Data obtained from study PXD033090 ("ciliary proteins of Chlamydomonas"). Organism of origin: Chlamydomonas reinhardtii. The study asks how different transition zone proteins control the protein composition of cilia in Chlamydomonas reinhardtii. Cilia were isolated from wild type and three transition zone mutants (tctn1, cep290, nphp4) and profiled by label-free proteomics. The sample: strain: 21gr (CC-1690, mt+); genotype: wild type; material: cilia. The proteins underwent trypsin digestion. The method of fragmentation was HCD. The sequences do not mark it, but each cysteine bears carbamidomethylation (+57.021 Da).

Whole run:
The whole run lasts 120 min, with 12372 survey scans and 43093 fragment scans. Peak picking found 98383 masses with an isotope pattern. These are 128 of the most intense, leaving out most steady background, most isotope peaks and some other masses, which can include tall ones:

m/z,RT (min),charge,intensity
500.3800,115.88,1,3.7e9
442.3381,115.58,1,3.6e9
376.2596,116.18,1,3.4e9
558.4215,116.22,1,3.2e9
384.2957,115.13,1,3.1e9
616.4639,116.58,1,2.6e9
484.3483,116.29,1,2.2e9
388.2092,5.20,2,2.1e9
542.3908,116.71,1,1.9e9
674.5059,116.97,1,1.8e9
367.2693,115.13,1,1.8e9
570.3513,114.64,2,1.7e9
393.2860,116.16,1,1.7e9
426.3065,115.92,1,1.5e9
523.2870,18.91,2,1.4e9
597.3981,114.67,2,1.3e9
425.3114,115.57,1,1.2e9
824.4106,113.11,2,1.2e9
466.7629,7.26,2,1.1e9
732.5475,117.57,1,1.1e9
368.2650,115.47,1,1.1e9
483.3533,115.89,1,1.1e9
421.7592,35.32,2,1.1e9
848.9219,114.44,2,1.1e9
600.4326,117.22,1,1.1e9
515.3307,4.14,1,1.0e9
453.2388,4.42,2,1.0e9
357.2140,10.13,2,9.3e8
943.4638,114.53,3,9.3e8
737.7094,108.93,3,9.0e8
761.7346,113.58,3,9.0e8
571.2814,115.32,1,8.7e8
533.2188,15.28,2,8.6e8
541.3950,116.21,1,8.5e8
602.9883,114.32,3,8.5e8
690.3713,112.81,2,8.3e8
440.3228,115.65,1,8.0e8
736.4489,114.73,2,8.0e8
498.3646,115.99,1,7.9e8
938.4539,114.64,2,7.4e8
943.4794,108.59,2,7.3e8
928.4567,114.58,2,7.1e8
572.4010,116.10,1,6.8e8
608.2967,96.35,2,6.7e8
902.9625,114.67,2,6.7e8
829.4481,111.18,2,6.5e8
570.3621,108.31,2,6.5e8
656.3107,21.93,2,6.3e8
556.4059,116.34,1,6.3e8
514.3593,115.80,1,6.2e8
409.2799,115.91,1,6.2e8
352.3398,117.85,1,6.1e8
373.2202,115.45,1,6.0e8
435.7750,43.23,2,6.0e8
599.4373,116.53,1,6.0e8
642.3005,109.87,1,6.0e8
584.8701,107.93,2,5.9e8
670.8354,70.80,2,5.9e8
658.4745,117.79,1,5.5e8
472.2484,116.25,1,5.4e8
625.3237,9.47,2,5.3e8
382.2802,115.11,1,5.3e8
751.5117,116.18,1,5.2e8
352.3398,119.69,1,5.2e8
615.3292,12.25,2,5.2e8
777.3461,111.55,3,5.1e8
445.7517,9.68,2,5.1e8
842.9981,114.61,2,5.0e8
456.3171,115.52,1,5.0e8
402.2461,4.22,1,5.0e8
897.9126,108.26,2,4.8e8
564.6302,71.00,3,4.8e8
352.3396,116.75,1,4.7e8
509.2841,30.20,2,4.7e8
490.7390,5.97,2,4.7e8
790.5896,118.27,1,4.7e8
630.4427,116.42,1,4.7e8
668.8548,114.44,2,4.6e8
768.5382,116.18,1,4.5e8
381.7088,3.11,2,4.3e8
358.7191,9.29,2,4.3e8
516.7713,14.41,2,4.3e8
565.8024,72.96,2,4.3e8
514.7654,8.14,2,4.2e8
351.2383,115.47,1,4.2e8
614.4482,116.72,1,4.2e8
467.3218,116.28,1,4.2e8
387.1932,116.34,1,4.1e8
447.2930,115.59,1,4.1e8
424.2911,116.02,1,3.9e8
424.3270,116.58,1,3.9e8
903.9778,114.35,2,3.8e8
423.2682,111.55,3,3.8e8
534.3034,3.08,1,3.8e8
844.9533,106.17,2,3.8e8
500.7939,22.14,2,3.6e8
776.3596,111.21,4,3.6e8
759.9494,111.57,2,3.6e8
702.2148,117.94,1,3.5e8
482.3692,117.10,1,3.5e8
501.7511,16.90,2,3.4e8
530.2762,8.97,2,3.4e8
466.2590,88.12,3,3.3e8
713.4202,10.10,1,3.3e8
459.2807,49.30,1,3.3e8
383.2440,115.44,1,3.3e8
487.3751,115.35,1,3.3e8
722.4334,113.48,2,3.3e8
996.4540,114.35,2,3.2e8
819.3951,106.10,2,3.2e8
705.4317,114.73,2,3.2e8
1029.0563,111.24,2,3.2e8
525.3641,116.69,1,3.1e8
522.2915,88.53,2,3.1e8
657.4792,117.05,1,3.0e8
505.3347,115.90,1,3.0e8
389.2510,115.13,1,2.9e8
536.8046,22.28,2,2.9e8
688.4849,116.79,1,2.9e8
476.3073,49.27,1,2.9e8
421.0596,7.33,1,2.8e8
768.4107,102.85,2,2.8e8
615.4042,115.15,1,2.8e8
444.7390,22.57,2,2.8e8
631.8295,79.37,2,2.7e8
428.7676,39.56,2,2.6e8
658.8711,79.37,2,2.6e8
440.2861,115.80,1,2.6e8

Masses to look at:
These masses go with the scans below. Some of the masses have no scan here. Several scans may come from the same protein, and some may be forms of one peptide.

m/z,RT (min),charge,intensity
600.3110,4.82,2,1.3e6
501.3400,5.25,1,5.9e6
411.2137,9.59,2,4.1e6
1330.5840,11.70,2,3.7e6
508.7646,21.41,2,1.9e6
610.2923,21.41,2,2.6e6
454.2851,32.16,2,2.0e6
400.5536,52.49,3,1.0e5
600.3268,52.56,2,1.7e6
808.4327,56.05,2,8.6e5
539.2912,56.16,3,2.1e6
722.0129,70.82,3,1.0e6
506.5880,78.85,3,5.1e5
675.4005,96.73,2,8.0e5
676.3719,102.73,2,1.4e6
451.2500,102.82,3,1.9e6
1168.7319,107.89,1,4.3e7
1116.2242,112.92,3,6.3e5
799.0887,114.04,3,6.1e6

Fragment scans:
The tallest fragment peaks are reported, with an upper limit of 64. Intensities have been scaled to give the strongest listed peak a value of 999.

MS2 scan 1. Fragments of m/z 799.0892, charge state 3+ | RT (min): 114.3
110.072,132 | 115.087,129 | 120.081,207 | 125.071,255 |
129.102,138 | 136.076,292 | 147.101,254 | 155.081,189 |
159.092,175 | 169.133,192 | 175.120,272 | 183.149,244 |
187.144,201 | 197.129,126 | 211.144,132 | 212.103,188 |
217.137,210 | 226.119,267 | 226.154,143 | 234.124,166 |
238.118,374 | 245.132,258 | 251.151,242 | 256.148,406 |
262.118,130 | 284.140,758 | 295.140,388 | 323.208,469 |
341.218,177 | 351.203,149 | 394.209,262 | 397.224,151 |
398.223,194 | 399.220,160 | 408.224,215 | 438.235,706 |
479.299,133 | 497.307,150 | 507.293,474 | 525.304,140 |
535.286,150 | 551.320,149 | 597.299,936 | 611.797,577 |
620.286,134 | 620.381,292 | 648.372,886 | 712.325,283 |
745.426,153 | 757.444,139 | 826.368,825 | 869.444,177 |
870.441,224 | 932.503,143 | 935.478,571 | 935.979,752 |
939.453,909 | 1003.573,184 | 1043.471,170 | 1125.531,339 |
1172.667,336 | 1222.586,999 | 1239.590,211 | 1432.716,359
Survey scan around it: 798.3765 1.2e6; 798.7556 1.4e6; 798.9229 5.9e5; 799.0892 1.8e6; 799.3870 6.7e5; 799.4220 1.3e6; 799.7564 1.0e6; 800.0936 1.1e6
Interpreted peaks: none
Top candidate: unknown
A peptide near this m/z would explain some peaks: VGPGTIPPKDPLPWLNDGTTYR [z=3] - y1 175.12, b6 525.30, y5 597.30, y6 712.33, y7 826.37, y8 939.45, y9 1125.53, b12 1172.67, y10 1222.59, y12 1432.72

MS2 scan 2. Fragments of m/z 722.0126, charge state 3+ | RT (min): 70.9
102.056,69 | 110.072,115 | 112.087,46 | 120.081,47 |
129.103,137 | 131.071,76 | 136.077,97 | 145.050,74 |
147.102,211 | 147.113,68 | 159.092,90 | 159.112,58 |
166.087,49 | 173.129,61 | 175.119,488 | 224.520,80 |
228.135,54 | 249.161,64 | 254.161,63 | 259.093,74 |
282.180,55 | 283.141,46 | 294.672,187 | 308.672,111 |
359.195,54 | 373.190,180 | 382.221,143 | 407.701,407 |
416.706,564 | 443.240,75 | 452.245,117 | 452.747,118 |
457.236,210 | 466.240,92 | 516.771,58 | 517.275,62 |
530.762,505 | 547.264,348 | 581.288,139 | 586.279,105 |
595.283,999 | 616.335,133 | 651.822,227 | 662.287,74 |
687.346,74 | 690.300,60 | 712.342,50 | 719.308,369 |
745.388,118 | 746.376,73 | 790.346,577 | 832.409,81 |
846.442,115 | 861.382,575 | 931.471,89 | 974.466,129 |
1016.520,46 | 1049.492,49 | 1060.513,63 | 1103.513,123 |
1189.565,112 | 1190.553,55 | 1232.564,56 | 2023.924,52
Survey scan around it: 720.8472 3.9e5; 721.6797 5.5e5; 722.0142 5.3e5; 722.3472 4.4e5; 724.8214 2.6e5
Interpreted peaks:
175.12,y1 +R
547.26,y4 +AWD
662.29,y5 +D
719.31,y6 +G
790.35,y7 +A
861.38,y8 +A
974.47,y9 +L
1103.51,y10 +E
1232.56,y11 +E
254.16,b2 +RP
382.22,b3 +Q
616.34,b5 +PH
308.67,b5++
745.39,b6 +E
373.19,b6++
832.41,b7 +S
416.71,b7++
931.47,b8 +V
466.24,b8++
1060.51,b9 +E
530.76,b9++
1189.57,b10 +E
595.28,b10++
651.82,b11++ +L
687.35,b12++ +A
407.70,b7-H2O++
457.24,b8-H2O++
586.28,b10-H2O++
259.09,internal-EE
102.06,imm E
110.07,imm H
112.09,imm R-NH3
159.09,imm W
Top candidate: RPQPHESVEELAAGDAWDR picked at isotope +1 (prob. 99%)
From: Uncharacterized protein (CHLRE_04g224250v5, A0A2K3DUG8)

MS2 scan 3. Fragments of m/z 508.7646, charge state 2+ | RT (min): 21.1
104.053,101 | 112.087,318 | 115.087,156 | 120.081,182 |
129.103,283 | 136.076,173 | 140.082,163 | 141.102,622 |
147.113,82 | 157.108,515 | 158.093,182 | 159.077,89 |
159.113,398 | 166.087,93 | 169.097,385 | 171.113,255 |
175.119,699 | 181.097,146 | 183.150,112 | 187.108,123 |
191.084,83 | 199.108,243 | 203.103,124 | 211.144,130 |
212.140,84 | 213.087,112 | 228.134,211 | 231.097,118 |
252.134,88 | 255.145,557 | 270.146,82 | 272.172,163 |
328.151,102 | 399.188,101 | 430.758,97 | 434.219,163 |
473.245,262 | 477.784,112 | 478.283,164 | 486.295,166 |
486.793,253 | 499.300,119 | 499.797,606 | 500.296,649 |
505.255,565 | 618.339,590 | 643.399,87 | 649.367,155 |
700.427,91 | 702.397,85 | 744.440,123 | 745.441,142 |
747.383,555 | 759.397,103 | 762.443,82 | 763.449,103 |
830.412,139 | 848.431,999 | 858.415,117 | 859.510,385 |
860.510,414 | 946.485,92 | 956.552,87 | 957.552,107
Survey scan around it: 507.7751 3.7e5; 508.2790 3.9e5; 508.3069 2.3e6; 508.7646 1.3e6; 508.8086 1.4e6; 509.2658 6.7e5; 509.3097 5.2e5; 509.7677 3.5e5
Interpreted peaks:
175.12,y1 +R
434.22,y3 +MQ
505.26,y4 +A
618.34,y5 +L
747.38,y6 +E
848.43,y7 +T
473.25,y8++ +P
169.10,b2 +AP
270.15,b3 +T
399.19,b4 +E
157.11,y1-H2O
158.09,y1-NH3
830.41,y7-H2O
252.13,b3-H2O
141.10,a2
328.15,internal-PTE
104.05,imm M
112.09,imm R-NH3
Top candidate: APTELAMQR (prob. 99%)
From: Uncharacterized protein (CHLRE_04g224250v5, A0A2K3DUG8)

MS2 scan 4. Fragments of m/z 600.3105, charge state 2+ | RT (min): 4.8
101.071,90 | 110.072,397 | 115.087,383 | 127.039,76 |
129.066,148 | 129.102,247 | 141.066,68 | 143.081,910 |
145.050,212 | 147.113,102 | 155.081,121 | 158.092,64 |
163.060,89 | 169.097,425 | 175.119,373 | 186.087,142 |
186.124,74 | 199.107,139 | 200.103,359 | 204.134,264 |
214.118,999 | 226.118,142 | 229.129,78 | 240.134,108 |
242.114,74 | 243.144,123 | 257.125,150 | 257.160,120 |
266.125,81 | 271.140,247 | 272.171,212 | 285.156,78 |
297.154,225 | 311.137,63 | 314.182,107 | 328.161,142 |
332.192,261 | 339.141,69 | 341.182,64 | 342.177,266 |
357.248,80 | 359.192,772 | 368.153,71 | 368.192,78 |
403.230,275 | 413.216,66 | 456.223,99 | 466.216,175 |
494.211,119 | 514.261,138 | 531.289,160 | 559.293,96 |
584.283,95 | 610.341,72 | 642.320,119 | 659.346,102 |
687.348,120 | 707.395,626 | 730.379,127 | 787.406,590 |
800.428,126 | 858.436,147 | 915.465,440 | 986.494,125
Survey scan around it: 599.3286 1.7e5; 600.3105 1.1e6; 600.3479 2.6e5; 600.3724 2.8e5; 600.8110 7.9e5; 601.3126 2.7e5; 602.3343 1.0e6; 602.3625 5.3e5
Interpreted peaks:
147.11,y1 +K
204.13,y2 +G
332.19,y4 +GA
403.23,y5 +A
531.29,y6 +Q
659.35,y7 +Q
730.38,y8 +A
787.41,y9 +G
858.44,y10 +A
915.47,y11 +G
986.49,y12 +A
143.08,b2 +AA
214.12,b3 +A
285.16,b4 +A
342.18,b5 +G
413.22,b6 +A
129.10,y1-H2O
257.16,y3-H2O
314.18,y4-H2O
514.26,y6-NH3
642.32,y7-NH3
115.09,a2
186.12,a3
129.07,internal-AG
186.09,internal-GAG
200.10,internal-AQ
229.13,internal-QQ-CO
257.13,internal-QQ
271.14,internal-AAAG
328.16,internal-AQQ
101.07,imm Q
Top candidate: AAAAGAGAQQAGAGK (prob. 99%)
From: Uncharacterized protein (CHLRE_06g273400v5, A0A2K3DNH5)

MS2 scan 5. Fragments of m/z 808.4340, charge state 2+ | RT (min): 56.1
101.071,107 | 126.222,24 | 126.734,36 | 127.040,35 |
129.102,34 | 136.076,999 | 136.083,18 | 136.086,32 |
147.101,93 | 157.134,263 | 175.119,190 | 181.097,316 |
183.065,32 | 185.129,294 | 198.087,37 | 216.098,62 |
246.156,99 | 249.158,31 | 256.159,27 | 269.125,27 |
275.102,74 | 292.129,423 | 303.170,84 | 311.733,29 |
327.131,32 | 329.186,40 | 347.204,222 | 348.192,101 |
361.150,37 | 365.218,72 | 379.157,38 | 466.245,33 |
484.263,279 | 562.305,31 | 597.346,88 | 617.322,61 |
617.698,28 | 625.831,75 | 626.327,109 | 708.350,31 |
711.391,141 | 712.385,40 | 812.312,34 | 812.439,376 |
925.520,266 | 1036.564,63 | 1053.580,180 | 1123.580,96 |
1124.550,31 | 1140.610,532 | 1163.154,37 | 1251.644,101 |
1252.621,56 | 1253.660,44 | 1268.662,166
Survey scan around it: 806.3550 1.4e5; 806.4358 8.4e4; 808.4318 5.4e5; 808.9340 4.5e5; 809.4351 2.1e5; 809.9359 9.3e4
Interpreted peaks:
175.12,y1 +R
246.16,y2 +A
347.20,y3 +T
484.26,y4 +H
597.35,y5 +I
711.39,y6 +N
812.44,y7 +T
925.52,y8 +L
1053.58,y9 +Q
1140.61,y10 +S
1268.66,y11 +Q
185.13,b2 +AL
348.19,b3 +Y
1036.56,y9-NH3
1123.58,y10-NH3
625.83,y11-H2O++
1251.64,b11-H2O
1252.62,b11-NH3
626.33,b11-H2O++
157.13,a2
198.09,internal-QS-H2O
216.10,internal-QS
292.13,internal-YQ
101.07,imm Q
136.08,imm Y
Top candidate: ALYQSQLTNIHTAR (prob. 99%)
From: Uncharacterized protein (CHLRE_04g224250v5, A0A2K3DUG8)

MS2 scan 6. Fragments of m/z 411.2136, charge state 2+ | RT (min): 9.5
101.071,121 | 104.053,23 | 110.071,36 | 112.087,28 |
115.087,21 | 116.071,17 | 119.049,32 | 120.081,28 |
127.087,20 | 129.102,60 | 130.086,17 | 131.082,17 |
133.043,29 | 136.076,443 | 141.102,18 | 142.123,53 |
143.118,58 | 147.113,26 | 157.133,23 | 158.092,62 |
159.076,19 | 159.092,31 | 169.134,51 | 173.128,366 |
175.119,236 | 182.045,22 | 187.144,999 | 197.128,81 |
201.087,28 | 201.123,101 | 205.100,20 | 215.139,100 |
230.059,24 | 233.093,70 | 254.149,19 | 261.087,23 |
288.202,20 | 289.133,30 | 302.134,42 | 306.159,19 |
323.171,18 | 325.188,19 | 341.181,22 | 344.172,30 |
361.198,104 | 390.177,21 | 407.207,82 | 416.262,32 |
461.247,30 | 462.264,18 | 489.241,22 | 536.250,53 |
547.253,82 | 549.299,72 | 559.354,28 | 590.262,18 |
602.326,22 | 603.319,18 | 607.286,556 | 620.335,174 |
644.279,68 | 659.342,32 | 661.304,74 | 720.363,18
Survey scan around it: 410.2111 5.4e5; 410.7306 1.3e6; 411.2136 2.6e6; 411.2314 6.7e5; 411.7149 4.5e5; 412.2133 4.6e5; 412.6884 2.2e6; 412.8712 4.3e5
Interpreted peaks:
175.12,y1 +R
306.16,y2 +M
407.21,y3 +T
536.25,y4 +E
607.29,y5 +A
215.14,b2 +TI
158.09,y1-NH3
289.13,y2-NH3
390.18,y3-NH3
590.26,y5-NH3
197.13,b2-H2O
187.14,a2
201.09,internal-AE
205.10,internal-TM-CO
233.09,internal-TM
302.13,internal-AET
104.05,imm M
112.09,imm R-NH3
Top candidate: TIAETMR (prob. 99%)
From: Uncharacterized protein (CHLRE_04g224250v5, A0A2K3DUG8)

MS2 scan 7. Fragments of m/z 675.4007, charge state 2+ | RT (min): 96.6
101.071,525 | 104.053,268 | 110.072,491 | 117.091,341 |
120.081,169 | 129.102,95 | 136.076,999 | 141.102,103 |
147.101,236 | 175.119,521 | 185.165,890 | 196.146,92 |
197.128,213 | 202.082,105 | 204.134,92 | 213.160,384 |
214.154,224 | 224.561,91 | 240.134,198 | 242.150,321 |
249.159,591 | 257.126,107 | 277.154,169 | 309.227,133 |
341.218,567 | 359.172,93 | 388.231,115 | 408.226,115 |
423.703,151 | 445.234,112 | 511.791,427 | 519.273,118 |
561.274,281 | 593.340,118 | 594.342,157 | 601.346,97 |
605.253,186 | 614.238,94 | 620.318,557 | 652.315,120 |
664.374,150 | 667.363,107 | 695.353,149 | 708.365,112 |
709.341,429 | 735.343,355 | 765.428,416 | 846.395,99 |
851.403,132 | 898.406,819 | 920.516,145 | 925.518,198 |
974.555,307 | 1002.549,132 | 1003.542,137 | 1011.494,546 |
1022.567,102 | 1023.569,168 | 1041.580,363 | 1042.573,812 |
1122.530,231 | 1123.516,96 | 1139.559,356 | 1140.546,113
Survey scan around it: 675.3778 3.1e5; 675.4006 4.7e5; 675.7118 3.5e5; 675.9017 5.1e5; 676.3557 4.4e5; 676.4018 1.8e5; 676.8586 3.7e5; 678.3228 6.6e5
Interpreted peaks: none
Top candidate: not identified
A peptide near this m/z would explain some peaks: VIQLYDTMNVR [z=2] - y1 175.12, b2 213.16, b3 341.22, y3 388.23, y4 519.27, y5 620.32, y6 735.34, y7 898.41, y8 1011.49, y9 1139.56

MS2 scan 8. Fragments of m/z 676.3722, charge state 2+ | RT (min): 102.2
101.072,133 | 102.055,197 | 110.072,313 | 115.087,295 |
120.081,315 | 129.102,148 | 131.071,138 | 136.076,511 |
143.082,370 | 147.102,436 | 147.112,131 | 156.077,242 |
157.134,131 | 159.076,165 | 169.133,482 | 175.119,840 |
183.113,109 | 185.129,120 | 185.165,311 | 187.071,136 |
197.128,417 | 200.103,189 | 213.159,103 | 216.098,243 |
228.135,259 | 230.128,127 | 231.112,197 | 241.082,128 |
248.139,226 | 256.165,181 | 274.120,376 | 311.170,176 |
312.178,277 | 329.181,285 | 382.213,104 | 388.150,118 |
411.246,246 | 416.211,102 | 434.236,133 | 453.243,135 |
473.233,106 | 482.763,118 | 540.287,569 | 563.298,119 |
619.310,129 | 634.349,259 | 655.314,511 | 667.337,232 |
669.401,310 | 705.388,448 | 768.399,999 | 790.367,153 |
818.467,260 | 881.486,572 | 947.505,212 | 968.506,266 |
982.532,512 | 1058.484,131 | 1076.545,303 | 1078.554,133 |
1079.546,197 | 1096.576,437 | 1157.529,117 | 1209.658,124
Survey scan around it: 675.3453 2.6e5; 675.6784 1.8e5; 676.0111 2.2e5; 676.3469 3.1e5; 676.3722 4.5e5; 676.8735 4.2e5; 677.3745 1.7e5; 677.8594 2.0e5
Interpreted peaks:
175.12,y1 +R
312.18,y2 +H
411.25,y3 +V
540.29,y4 +E
655.31,y5 +D
768.40,y6 +L
881.49,y7 +L
982.53,y8 +T
1096.58,y9 +N
1209.66,y10 +L
143.08,b2 +AA
256.17,b3 +L
482.76,y8-H2O++
1078.55,y9-H2O
1079.55,y9-NH3
453.24,b5-H2O
115.09,a2
157.13,internal-AL-CO
185.13,internal-AL
216.10,internal-NT
228.14,internal-LN
311.17,internal-LNT-H2O
329.18,internal-LNT
102.06,imm E
110.07,imm H
Top candidate: AALNTLLDEVHR (prob. 99%)
From: Uncharacterized protein (CHLRE_04g224250v5, A0A2K3DUG8)

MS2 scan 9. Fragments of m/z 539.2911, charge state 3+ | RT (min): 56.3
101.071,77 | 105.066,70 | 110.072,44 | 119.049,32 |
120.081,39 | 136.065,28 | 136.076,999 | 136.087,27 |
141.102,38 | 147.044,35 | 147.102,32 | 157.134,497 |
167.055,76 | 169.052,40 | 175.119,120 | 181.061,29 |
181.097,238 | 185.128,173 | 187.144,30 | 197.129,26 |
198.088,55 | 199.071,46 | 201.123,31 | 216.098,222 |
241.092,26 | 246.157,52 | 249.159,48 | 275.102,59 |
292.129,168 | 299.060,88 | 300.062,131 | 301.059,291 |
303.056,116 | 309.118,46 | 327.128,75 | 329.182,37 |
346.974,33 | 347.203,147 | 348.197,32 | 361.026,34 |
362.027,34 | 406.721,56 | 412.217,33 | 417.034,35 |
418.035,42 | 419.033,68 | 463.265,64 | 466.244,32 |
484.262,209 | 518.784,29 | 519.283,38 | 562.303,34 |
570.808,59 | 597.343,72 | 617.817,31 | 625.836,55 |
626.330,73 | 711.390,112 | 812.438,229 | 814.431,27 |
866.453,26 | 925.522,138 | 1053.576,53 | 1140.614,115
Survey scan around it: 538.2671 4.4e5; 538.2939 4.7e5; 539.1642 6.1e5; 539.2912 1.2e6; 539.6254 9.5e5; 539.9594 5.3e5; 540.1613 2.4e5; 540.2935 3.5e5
Same neutral mass as scan 5, at another charge and at about the same time. Shared peaks include that scan's y3, y4, y5, y6, y7, y8, y9 and y10.
Interpreted peaks:
175.12,y1 +R
246.16,y2 +A
347.20,y3 +T
484.26,y4 +H
597.34,y5 +I
711.39,y6 +N
812.44,y7 +T
406.72,y7++
925.52,y8 +L
463.27,y8++
1053.58,y9 +Q
1140.61,y10 +S
570.81,y10++
185.13,b2 +AL
348.20,b3 +Y
518.78,y9-NH3++
625.84,y11-H2O++
626.33,b11-H2O++
157.13,a2
198.09,internal-QS-H2O
216.10,internal-QS
292.13,internal-YQ
329.18,internal-SQL
466.24,internal-TNIH
101.07,imm Q
110.07,imm H
136.08,imm Y
Top candidate: ALYQSQLTNIHTAR (prob. 99%)
From: Uncharacterized protein (CHLRE_04g224250v5, A0A2K3DUG8)

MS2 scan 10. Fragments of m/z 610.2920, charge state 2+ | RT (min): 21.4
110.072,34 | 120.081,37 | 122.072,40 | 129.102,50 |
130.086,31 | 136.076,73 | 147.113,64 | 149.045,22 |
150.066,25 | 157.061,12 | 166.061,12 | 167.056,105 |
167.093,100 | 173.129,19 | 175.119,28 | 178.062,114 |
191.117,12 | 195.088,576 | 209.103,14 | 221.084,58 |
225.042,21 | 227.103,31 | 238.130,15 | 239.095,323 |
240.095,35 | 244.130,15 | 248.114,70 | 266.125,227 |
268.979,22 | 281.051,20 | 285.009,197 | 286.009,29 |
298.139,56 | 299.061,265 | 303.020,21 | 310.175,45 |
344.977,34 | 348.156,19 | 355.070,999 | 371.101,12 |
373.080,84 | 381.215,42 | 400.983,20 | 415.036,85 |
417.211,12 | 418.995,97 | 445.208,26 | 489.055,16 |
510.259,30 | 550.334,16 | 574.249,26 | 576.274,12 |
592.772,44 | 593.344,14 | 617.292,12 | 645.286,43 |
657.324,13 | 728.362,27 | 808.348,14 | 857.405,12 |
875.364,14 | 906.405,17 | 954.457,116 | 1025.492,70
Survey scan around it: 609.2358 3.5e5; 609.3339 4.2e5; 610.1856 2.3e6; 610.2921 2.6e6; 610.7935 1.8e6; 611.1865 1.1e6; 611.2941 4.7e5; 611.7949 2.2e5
Interpreted peaks:
147.11,y1 +K
310.18,y2 +Y
381.22,y3 +A
510.26,y4 +E
657.32,y5 +F
728.36,y6 +A
857.41,y7 +E
954.46,y8 +P
1025.49,y9 +A
195.09,b2 +GH
266.13,b3 +A
129.10,y1-H2O
130.09,y1-NH3
248.11,b3-H2O
167.09,a2
238.13,a3
298.14,internal-APE
348.16,internal-EAF
445.21,internal-PEAF
574.25,internal-PEAFE
645.29,internal-PEAFEA
110.07,imm H
120.08,imm F
136.08,imm Y
Top candidate: GHAPEAFEAYK (prob. 99%)
From: Uncharacterized protein (CHLRE_04g224250v5, A0A2K3DUG8)

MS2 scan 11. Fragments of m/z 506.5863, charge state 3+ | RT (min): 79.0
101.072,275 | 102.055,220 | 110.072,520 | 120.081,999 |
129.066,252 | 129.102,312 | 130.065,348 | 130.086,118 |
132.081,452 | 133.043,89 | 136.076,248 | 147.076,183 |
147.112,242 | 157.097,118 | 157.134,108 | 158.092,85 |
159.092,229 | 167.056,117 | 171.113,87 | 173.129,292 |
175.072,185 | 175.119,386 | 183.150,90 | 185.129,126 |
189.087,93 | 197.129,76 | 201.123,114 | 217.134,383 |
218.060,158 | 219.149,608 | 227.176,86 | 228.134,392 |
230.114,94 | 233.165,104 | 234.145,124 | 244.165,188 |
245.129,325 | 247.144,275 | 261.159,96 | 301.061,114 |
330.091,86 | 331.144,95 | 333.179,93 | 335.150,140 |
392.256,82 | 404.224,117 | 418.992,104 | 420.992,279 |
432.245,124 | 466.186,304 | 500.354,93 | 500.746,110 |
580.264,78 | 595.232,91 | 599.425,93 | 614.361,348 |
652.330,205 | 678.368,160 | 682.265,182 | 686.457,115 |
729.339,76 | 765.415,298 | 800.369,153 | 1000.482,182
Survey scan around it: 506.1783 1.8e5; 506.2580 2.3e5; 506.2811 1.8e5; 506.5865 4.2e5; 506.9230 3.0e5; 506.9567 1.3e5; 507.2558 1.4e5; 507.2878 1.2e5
Interpreted peaks:
147.11,y1 +K
333.18,y3 +GE
432.25,y4 +V
729.34,y6 +CH
800.37,y7 +A
1000.48,y9 +SL
500.75,y9++
175.07,b2 +SS
129.10,y1-H2O
130.09,y1-NH3
147.08,a2
102.06,imm E
110.07,imm H
120.08,imm F
133.04,imm C(cam)
Top candidate: SSPFVSLACHVGEK (prob. 90%)
From: Uncharacterized protein (CHLRE_04g224250v5, A0A2K3DUG8)

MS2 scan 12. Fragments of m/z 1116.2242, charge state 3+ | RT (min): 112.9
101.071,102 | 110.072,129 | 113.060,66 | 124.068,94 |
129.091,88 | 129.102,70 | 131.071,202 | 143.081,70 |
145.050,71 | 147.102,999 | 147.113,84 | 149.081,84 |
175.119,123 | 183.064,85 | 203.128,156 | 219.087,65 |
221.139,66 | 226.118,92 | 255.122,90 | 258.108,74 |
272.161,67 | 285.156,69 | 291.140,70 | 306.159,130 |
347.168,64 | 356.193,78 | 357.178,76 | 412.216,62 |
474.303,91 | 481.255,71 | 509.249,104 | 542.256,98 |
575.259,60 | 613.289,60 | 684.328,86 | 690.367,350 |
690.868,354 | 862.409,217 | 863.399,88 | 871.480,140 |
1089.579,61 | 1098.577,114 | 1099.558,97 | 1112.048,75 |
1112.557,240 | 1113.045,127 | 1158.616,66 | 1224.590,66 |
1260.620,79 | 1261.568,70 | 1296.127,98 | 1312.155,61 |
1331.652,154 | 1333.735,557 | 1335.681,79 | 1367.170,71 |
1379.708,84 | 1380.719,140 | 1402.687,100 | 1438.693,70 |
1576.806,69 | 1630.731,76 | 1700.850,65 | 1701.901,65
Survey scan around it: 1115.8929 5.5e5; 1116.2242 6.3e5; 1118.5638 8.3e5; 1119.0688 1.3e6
Interpreted peaks:
147.11,y1 +K
285.16,y5++
1099.56,y10
1112.05,y21++
1260.62,y24++ +APQ[Deamidated]
1296.13,y25++ +A
1331.65,y26++ +A
1367.17,y27++ +A
1402.69,y28++ +A
143.08,b2 +AA
542.26,b6
613.29,b7 +A
684.33,b8 +A
129.10,y1-H2O
101.07,imm Q
110.07,imm H
1112.56,y21++ iso1
Top candidate: AAQEAAAAAAAPQ[Deamidated]PGPHVAFSSPFVSLACHVGEK picked at isotope +1 (prob. 75%)
From: Uncharacterized protein (CHLRE_04g224250v5, A0A2K3DUG8), if the peptide is right

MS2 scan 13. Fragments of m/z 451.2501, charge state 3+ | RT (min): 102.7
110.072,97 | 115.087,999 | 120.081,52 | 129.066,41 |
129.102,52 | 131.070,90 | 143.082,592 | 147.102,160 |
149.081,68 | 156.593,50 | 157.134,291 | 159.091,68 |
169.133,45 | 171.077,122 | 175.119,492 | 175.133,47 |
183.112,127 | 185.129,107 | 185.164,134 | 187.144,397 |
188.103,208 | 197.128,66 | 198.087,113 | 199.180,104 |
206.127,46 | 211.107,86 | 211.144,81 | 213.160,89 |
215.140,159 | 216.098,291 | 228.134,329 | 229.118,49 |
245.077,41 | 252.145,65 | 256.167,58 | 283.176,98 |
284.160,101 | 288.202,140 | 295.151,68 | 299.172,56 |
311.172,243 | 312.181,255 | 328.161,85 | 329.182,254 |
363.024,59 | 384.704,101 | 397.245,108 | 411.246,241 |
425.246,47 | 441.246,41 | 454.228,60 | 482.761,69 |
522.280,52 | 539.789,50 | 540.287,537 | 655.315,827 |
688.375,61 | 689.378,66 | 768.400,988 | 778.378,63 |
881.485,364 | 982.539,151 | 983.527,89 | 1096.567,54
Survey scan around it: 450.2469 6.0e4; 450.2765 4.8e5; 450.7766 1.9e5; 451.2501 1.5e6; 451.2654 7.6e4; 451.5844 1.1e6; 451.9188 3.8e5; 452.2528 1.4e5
Same neutral mass as scan 8, at another charge. The peaks in common include scan 8's y2, y3, y4, y5, y6, y7, y8 and y9.
Interpreted peaks:
175.12,y1 +R
312.18,y2 +H
156.59,y2++
411.25,y3 +V
206.13,y3++
540.29,y4 +E
655.32,y5 +D
328.16,y5++
768.40,y6 +L
384.70,y6++
881.49,y7 +L
441.25,y7++
982.54,y8 +T
1096.57,y9 +N
143.08,b2 +AA
256.17,b3 +L
295.15,y2-NH3
522.28,y4-H2O
482.76,y8-H2O++
539.79,y9-H2O++
454.23,b5-NH3
115.09,a2
157.13,internal-AL-CO
185.13,internal-AL
187.14,internal-TL-CO
188.10,internal-NT-CO
197.13,internal-TL-H2O
198.09,internal-NT-H2O
215.14,internal-TL
216.10,internal-NT
228.13,internal-LN
229.12,internal-LD
245.08,internal-DE
299.17,internal-ALN
311.17,internal-LNT-H2O
329.18,internal-LNT
110.07,imm H
Top candidate: AALNTLLDEVHR (prob. 99%)
From: Uncharacterized protein (CHLRE_04g224250v5, A0A2K3DUG8)

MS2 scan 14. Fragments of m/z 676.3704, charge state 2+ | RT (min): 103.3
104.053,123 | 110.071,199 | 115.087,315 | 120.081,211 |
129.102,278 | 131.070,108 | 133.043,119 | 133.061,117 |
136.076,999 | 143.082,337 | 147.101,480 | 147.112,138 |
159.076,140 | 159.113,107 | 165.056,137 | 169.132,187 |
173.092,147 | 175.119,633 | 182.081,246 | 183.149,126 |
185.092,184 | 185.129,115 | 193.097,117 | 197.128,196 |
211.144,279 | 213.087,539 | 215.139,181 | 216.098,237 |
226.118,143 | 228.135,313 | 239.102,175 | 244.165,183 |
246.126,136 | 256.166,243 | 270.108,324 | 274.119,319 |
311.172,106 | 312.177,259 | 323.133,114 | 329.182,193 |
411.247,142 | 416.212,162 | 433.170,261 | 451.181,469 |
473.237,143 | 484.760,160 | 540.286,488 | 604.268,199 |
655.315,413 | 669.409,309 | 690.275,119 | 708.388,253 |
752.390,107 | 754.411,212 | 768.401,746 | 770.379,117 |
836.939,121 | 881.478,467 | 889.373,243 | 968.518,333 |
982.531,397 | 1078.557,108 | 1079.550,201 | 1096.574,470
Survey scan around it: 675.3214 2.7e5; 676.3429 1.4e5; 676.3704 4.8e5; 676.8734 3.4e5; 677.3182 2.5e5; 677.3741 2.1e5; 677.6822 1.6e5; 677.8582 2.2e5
Same neutral mass as scan 13, at another charge. The peaks in common include that scan's y2, y3, y4, y5, y6, y7, y8 and y9.
Interpreted peaks:
175.12,y1 +R
312.18,y2 +H
411.25,y3 +V
540.29,y4 +E
655.32,y5 +D
768.40,y6 +L
881.48,y7 +L
982.53,y8 +T
1096.57,y9 +N
143.08,b2 +AA
256.17,b3 +L
1078.56,y9-H2O
1079.55,y9-NH3
115.09,a2
311.17,internal-LNT-H2O
329.18,internal-LNT
110.07,imm H
Top candidate: AALNTLLDEVHR (prob. 99%)
From: Uncharacterized protein (CHLRE_04g224250v5, A0A2K3DUG8)

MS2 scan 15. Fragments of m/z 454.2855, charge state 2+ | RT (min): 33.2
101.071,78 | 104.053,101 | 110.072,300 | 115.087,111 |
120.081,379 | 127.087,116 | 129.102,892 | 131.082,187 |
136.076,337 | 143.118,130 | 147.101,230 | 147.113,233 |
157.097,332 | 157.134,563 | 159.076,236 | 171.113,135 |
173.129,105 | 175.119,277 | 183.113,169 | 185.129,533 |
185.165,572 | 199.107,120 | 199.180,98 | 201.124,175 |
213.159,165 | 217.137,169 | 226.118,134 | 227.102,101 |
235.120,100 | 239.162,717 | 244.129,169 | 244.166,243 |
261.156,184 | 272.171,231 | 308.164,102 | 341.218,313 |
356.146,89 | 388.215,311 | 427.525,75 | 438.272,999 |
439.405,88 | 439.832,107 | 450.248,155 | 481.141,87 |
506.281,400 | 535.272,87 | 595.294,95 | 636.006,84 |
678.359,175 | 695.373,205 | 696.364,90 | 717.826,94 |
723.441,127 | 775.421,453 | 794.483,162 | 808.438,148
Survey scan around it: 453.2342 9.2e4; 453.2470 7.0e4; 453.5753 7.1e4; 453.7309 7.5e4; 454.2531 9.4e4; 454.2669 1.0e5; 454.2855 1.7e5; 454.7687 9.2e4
Interpreted peaks:
147.11,y1 +K
244.17,y2 +P
341.22,y3 +P
438.27,y4 +P
723.44,y7 +ATL
794.48,y8 +A
185.13,b2 +LA
129.10,y1-H2O
157.13,a2
226.12,internal-AAT-H2O
244.13,internal-AAT
Top candidate: LAATLPPPK (prob. 99%)
From: Uncharacterized protein (CHLRE_04g224250v5, A0A2K3DUG8)

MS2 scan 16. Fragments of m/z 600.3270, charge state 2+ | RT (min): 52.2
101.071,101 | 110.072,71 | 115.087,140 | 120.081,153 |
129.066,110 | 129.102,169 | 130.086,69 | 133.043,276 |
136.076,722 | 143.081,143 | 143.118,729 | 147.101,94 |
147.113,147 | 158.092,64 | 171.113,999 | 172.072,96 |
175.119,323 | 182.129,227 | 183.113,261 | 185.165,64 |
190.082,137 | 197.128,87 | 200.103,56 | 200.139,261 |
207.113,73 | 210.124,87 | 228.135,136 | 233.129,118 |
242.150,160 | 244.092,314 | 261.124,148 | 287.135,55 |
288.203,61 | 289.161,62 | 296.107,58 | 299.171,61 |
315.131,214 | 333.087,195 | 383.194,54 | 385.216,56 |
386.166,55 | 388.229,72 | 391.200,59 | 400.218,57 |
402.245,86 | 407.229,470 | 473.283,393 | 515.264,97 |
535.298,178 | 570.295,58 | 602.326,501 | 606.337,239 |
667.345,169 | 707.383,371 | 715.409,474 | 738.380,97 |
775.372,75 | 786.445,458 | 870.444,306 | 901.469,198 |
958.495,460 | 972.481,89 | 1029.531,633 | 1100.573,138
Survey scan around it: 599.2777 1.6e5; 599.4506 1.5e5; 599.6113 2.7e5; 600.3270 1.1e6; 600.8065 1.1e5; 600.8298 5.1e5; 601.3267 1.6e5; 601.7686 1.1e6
Interpreted peaks:
175.12,y1 +R
288.20,y2 +I
402.25,y3 +N
473.28,y4 +A
602.33,y5 +E
715.41,y6 +L
786.45,y7 +A
901.47,y8 +D
958.50,y9 +G
1029.53,y10 +A
1100.57,y11 +A
171.11,b2 +VA
242.15,b3 +A
299.17,b4 +G
158.09,y1-NH3
385.22,y3-NH3
143.12,a2
101.07,internal-AG-CO
115.09,internal-AA-CO
129.07,internal-AG
143.08,internal-AA
200.10,internal-AAG
200.14,internal-NI-CO
228.14,internal-NI
244.09,internal-AGD
315.13,internal-EAN
Top candidate: VAAGDALEANIR (prob. 90%)
From: Uncharacterized protein (CHLRE_04g224250v5, A0A2K3DUG8)

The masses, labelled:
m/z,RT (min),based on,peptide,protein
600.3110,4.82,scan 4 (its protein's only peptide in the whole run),AAAAGAGAQQAGAGK,Uncharacterized protein (A0A2K3DNH5) (rests on one peptide)
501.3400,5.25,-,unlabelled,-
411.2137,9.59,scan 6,TIAETMR,Uncharacterized protein (A0A2K3DUG8)
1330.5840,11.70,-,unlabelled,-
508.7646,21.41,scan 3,APTELAMQR,Uncharacterized protein (A0A2K3DUG8)
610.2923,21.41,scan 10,GHAPEAFEAYK,Uncharacterized protein (A0A2K3DUG8)
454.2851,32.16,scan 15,LAATLPPPK,Uncharacterized protein (A0A2K3DUG8)
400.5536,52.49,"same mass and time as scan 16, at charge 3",VAAGDALEANIR,Uncharacterized protein (A0A2K3DUG8)
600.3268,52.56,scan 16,VAAGDALEANIR,Uncharacterized protein (A0A2K3DUG8)
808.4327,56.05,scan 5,ALYQSQLTNIHTAR,Uncharacterized protein (A0A2K3DUG8)
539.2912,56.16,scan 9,ALYQSQLTNIHTAR,Uncharacterized protein (A0A2K3DUG8)
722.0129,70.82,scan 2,RPQPHESVEELAAGDAWDR picked at isotope +1,Uncharacterized protein (A0A2K3DUG8)
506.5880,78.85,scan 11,SSPFVSLACHVGEK,Uncharacterized protein (A0A2K3DUG8)
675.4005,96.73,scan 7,unlabelled,-
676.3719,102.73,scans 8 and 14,AALNTLLDEVHR,Uncharacterized protein (A0A2K3DUG8)
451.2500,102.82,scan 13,AALNTLLDEVHR,Uncharacterized protein (A0A2K3DUG8)
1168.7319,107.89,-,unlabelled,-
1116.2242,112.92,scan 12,AAQEAAAAAAAPQ[Deamidated]PGPHVAFSSPFVSLACHVGEK picked at isotope +1 (uncertain),"Uncharacterized protein (A0A2K3DUG8), if the peptide is right"
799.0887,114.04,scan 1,unlabelled,-

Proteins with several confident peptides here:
- Scans 2, 3, 5, 6, 8, 9, 10, 11, 13, 14, 15 and 16: 9 peptides of Uncharacterized protein (CHLRE_04g224250v5, A0A2K3DUG8). These scans cover residues 32-40, 86-99, 130-136, 168-176, 373-383, 425-438, 577-595, 869-880 and 883-894 of its 976 residues. Scan 12 may belong here too.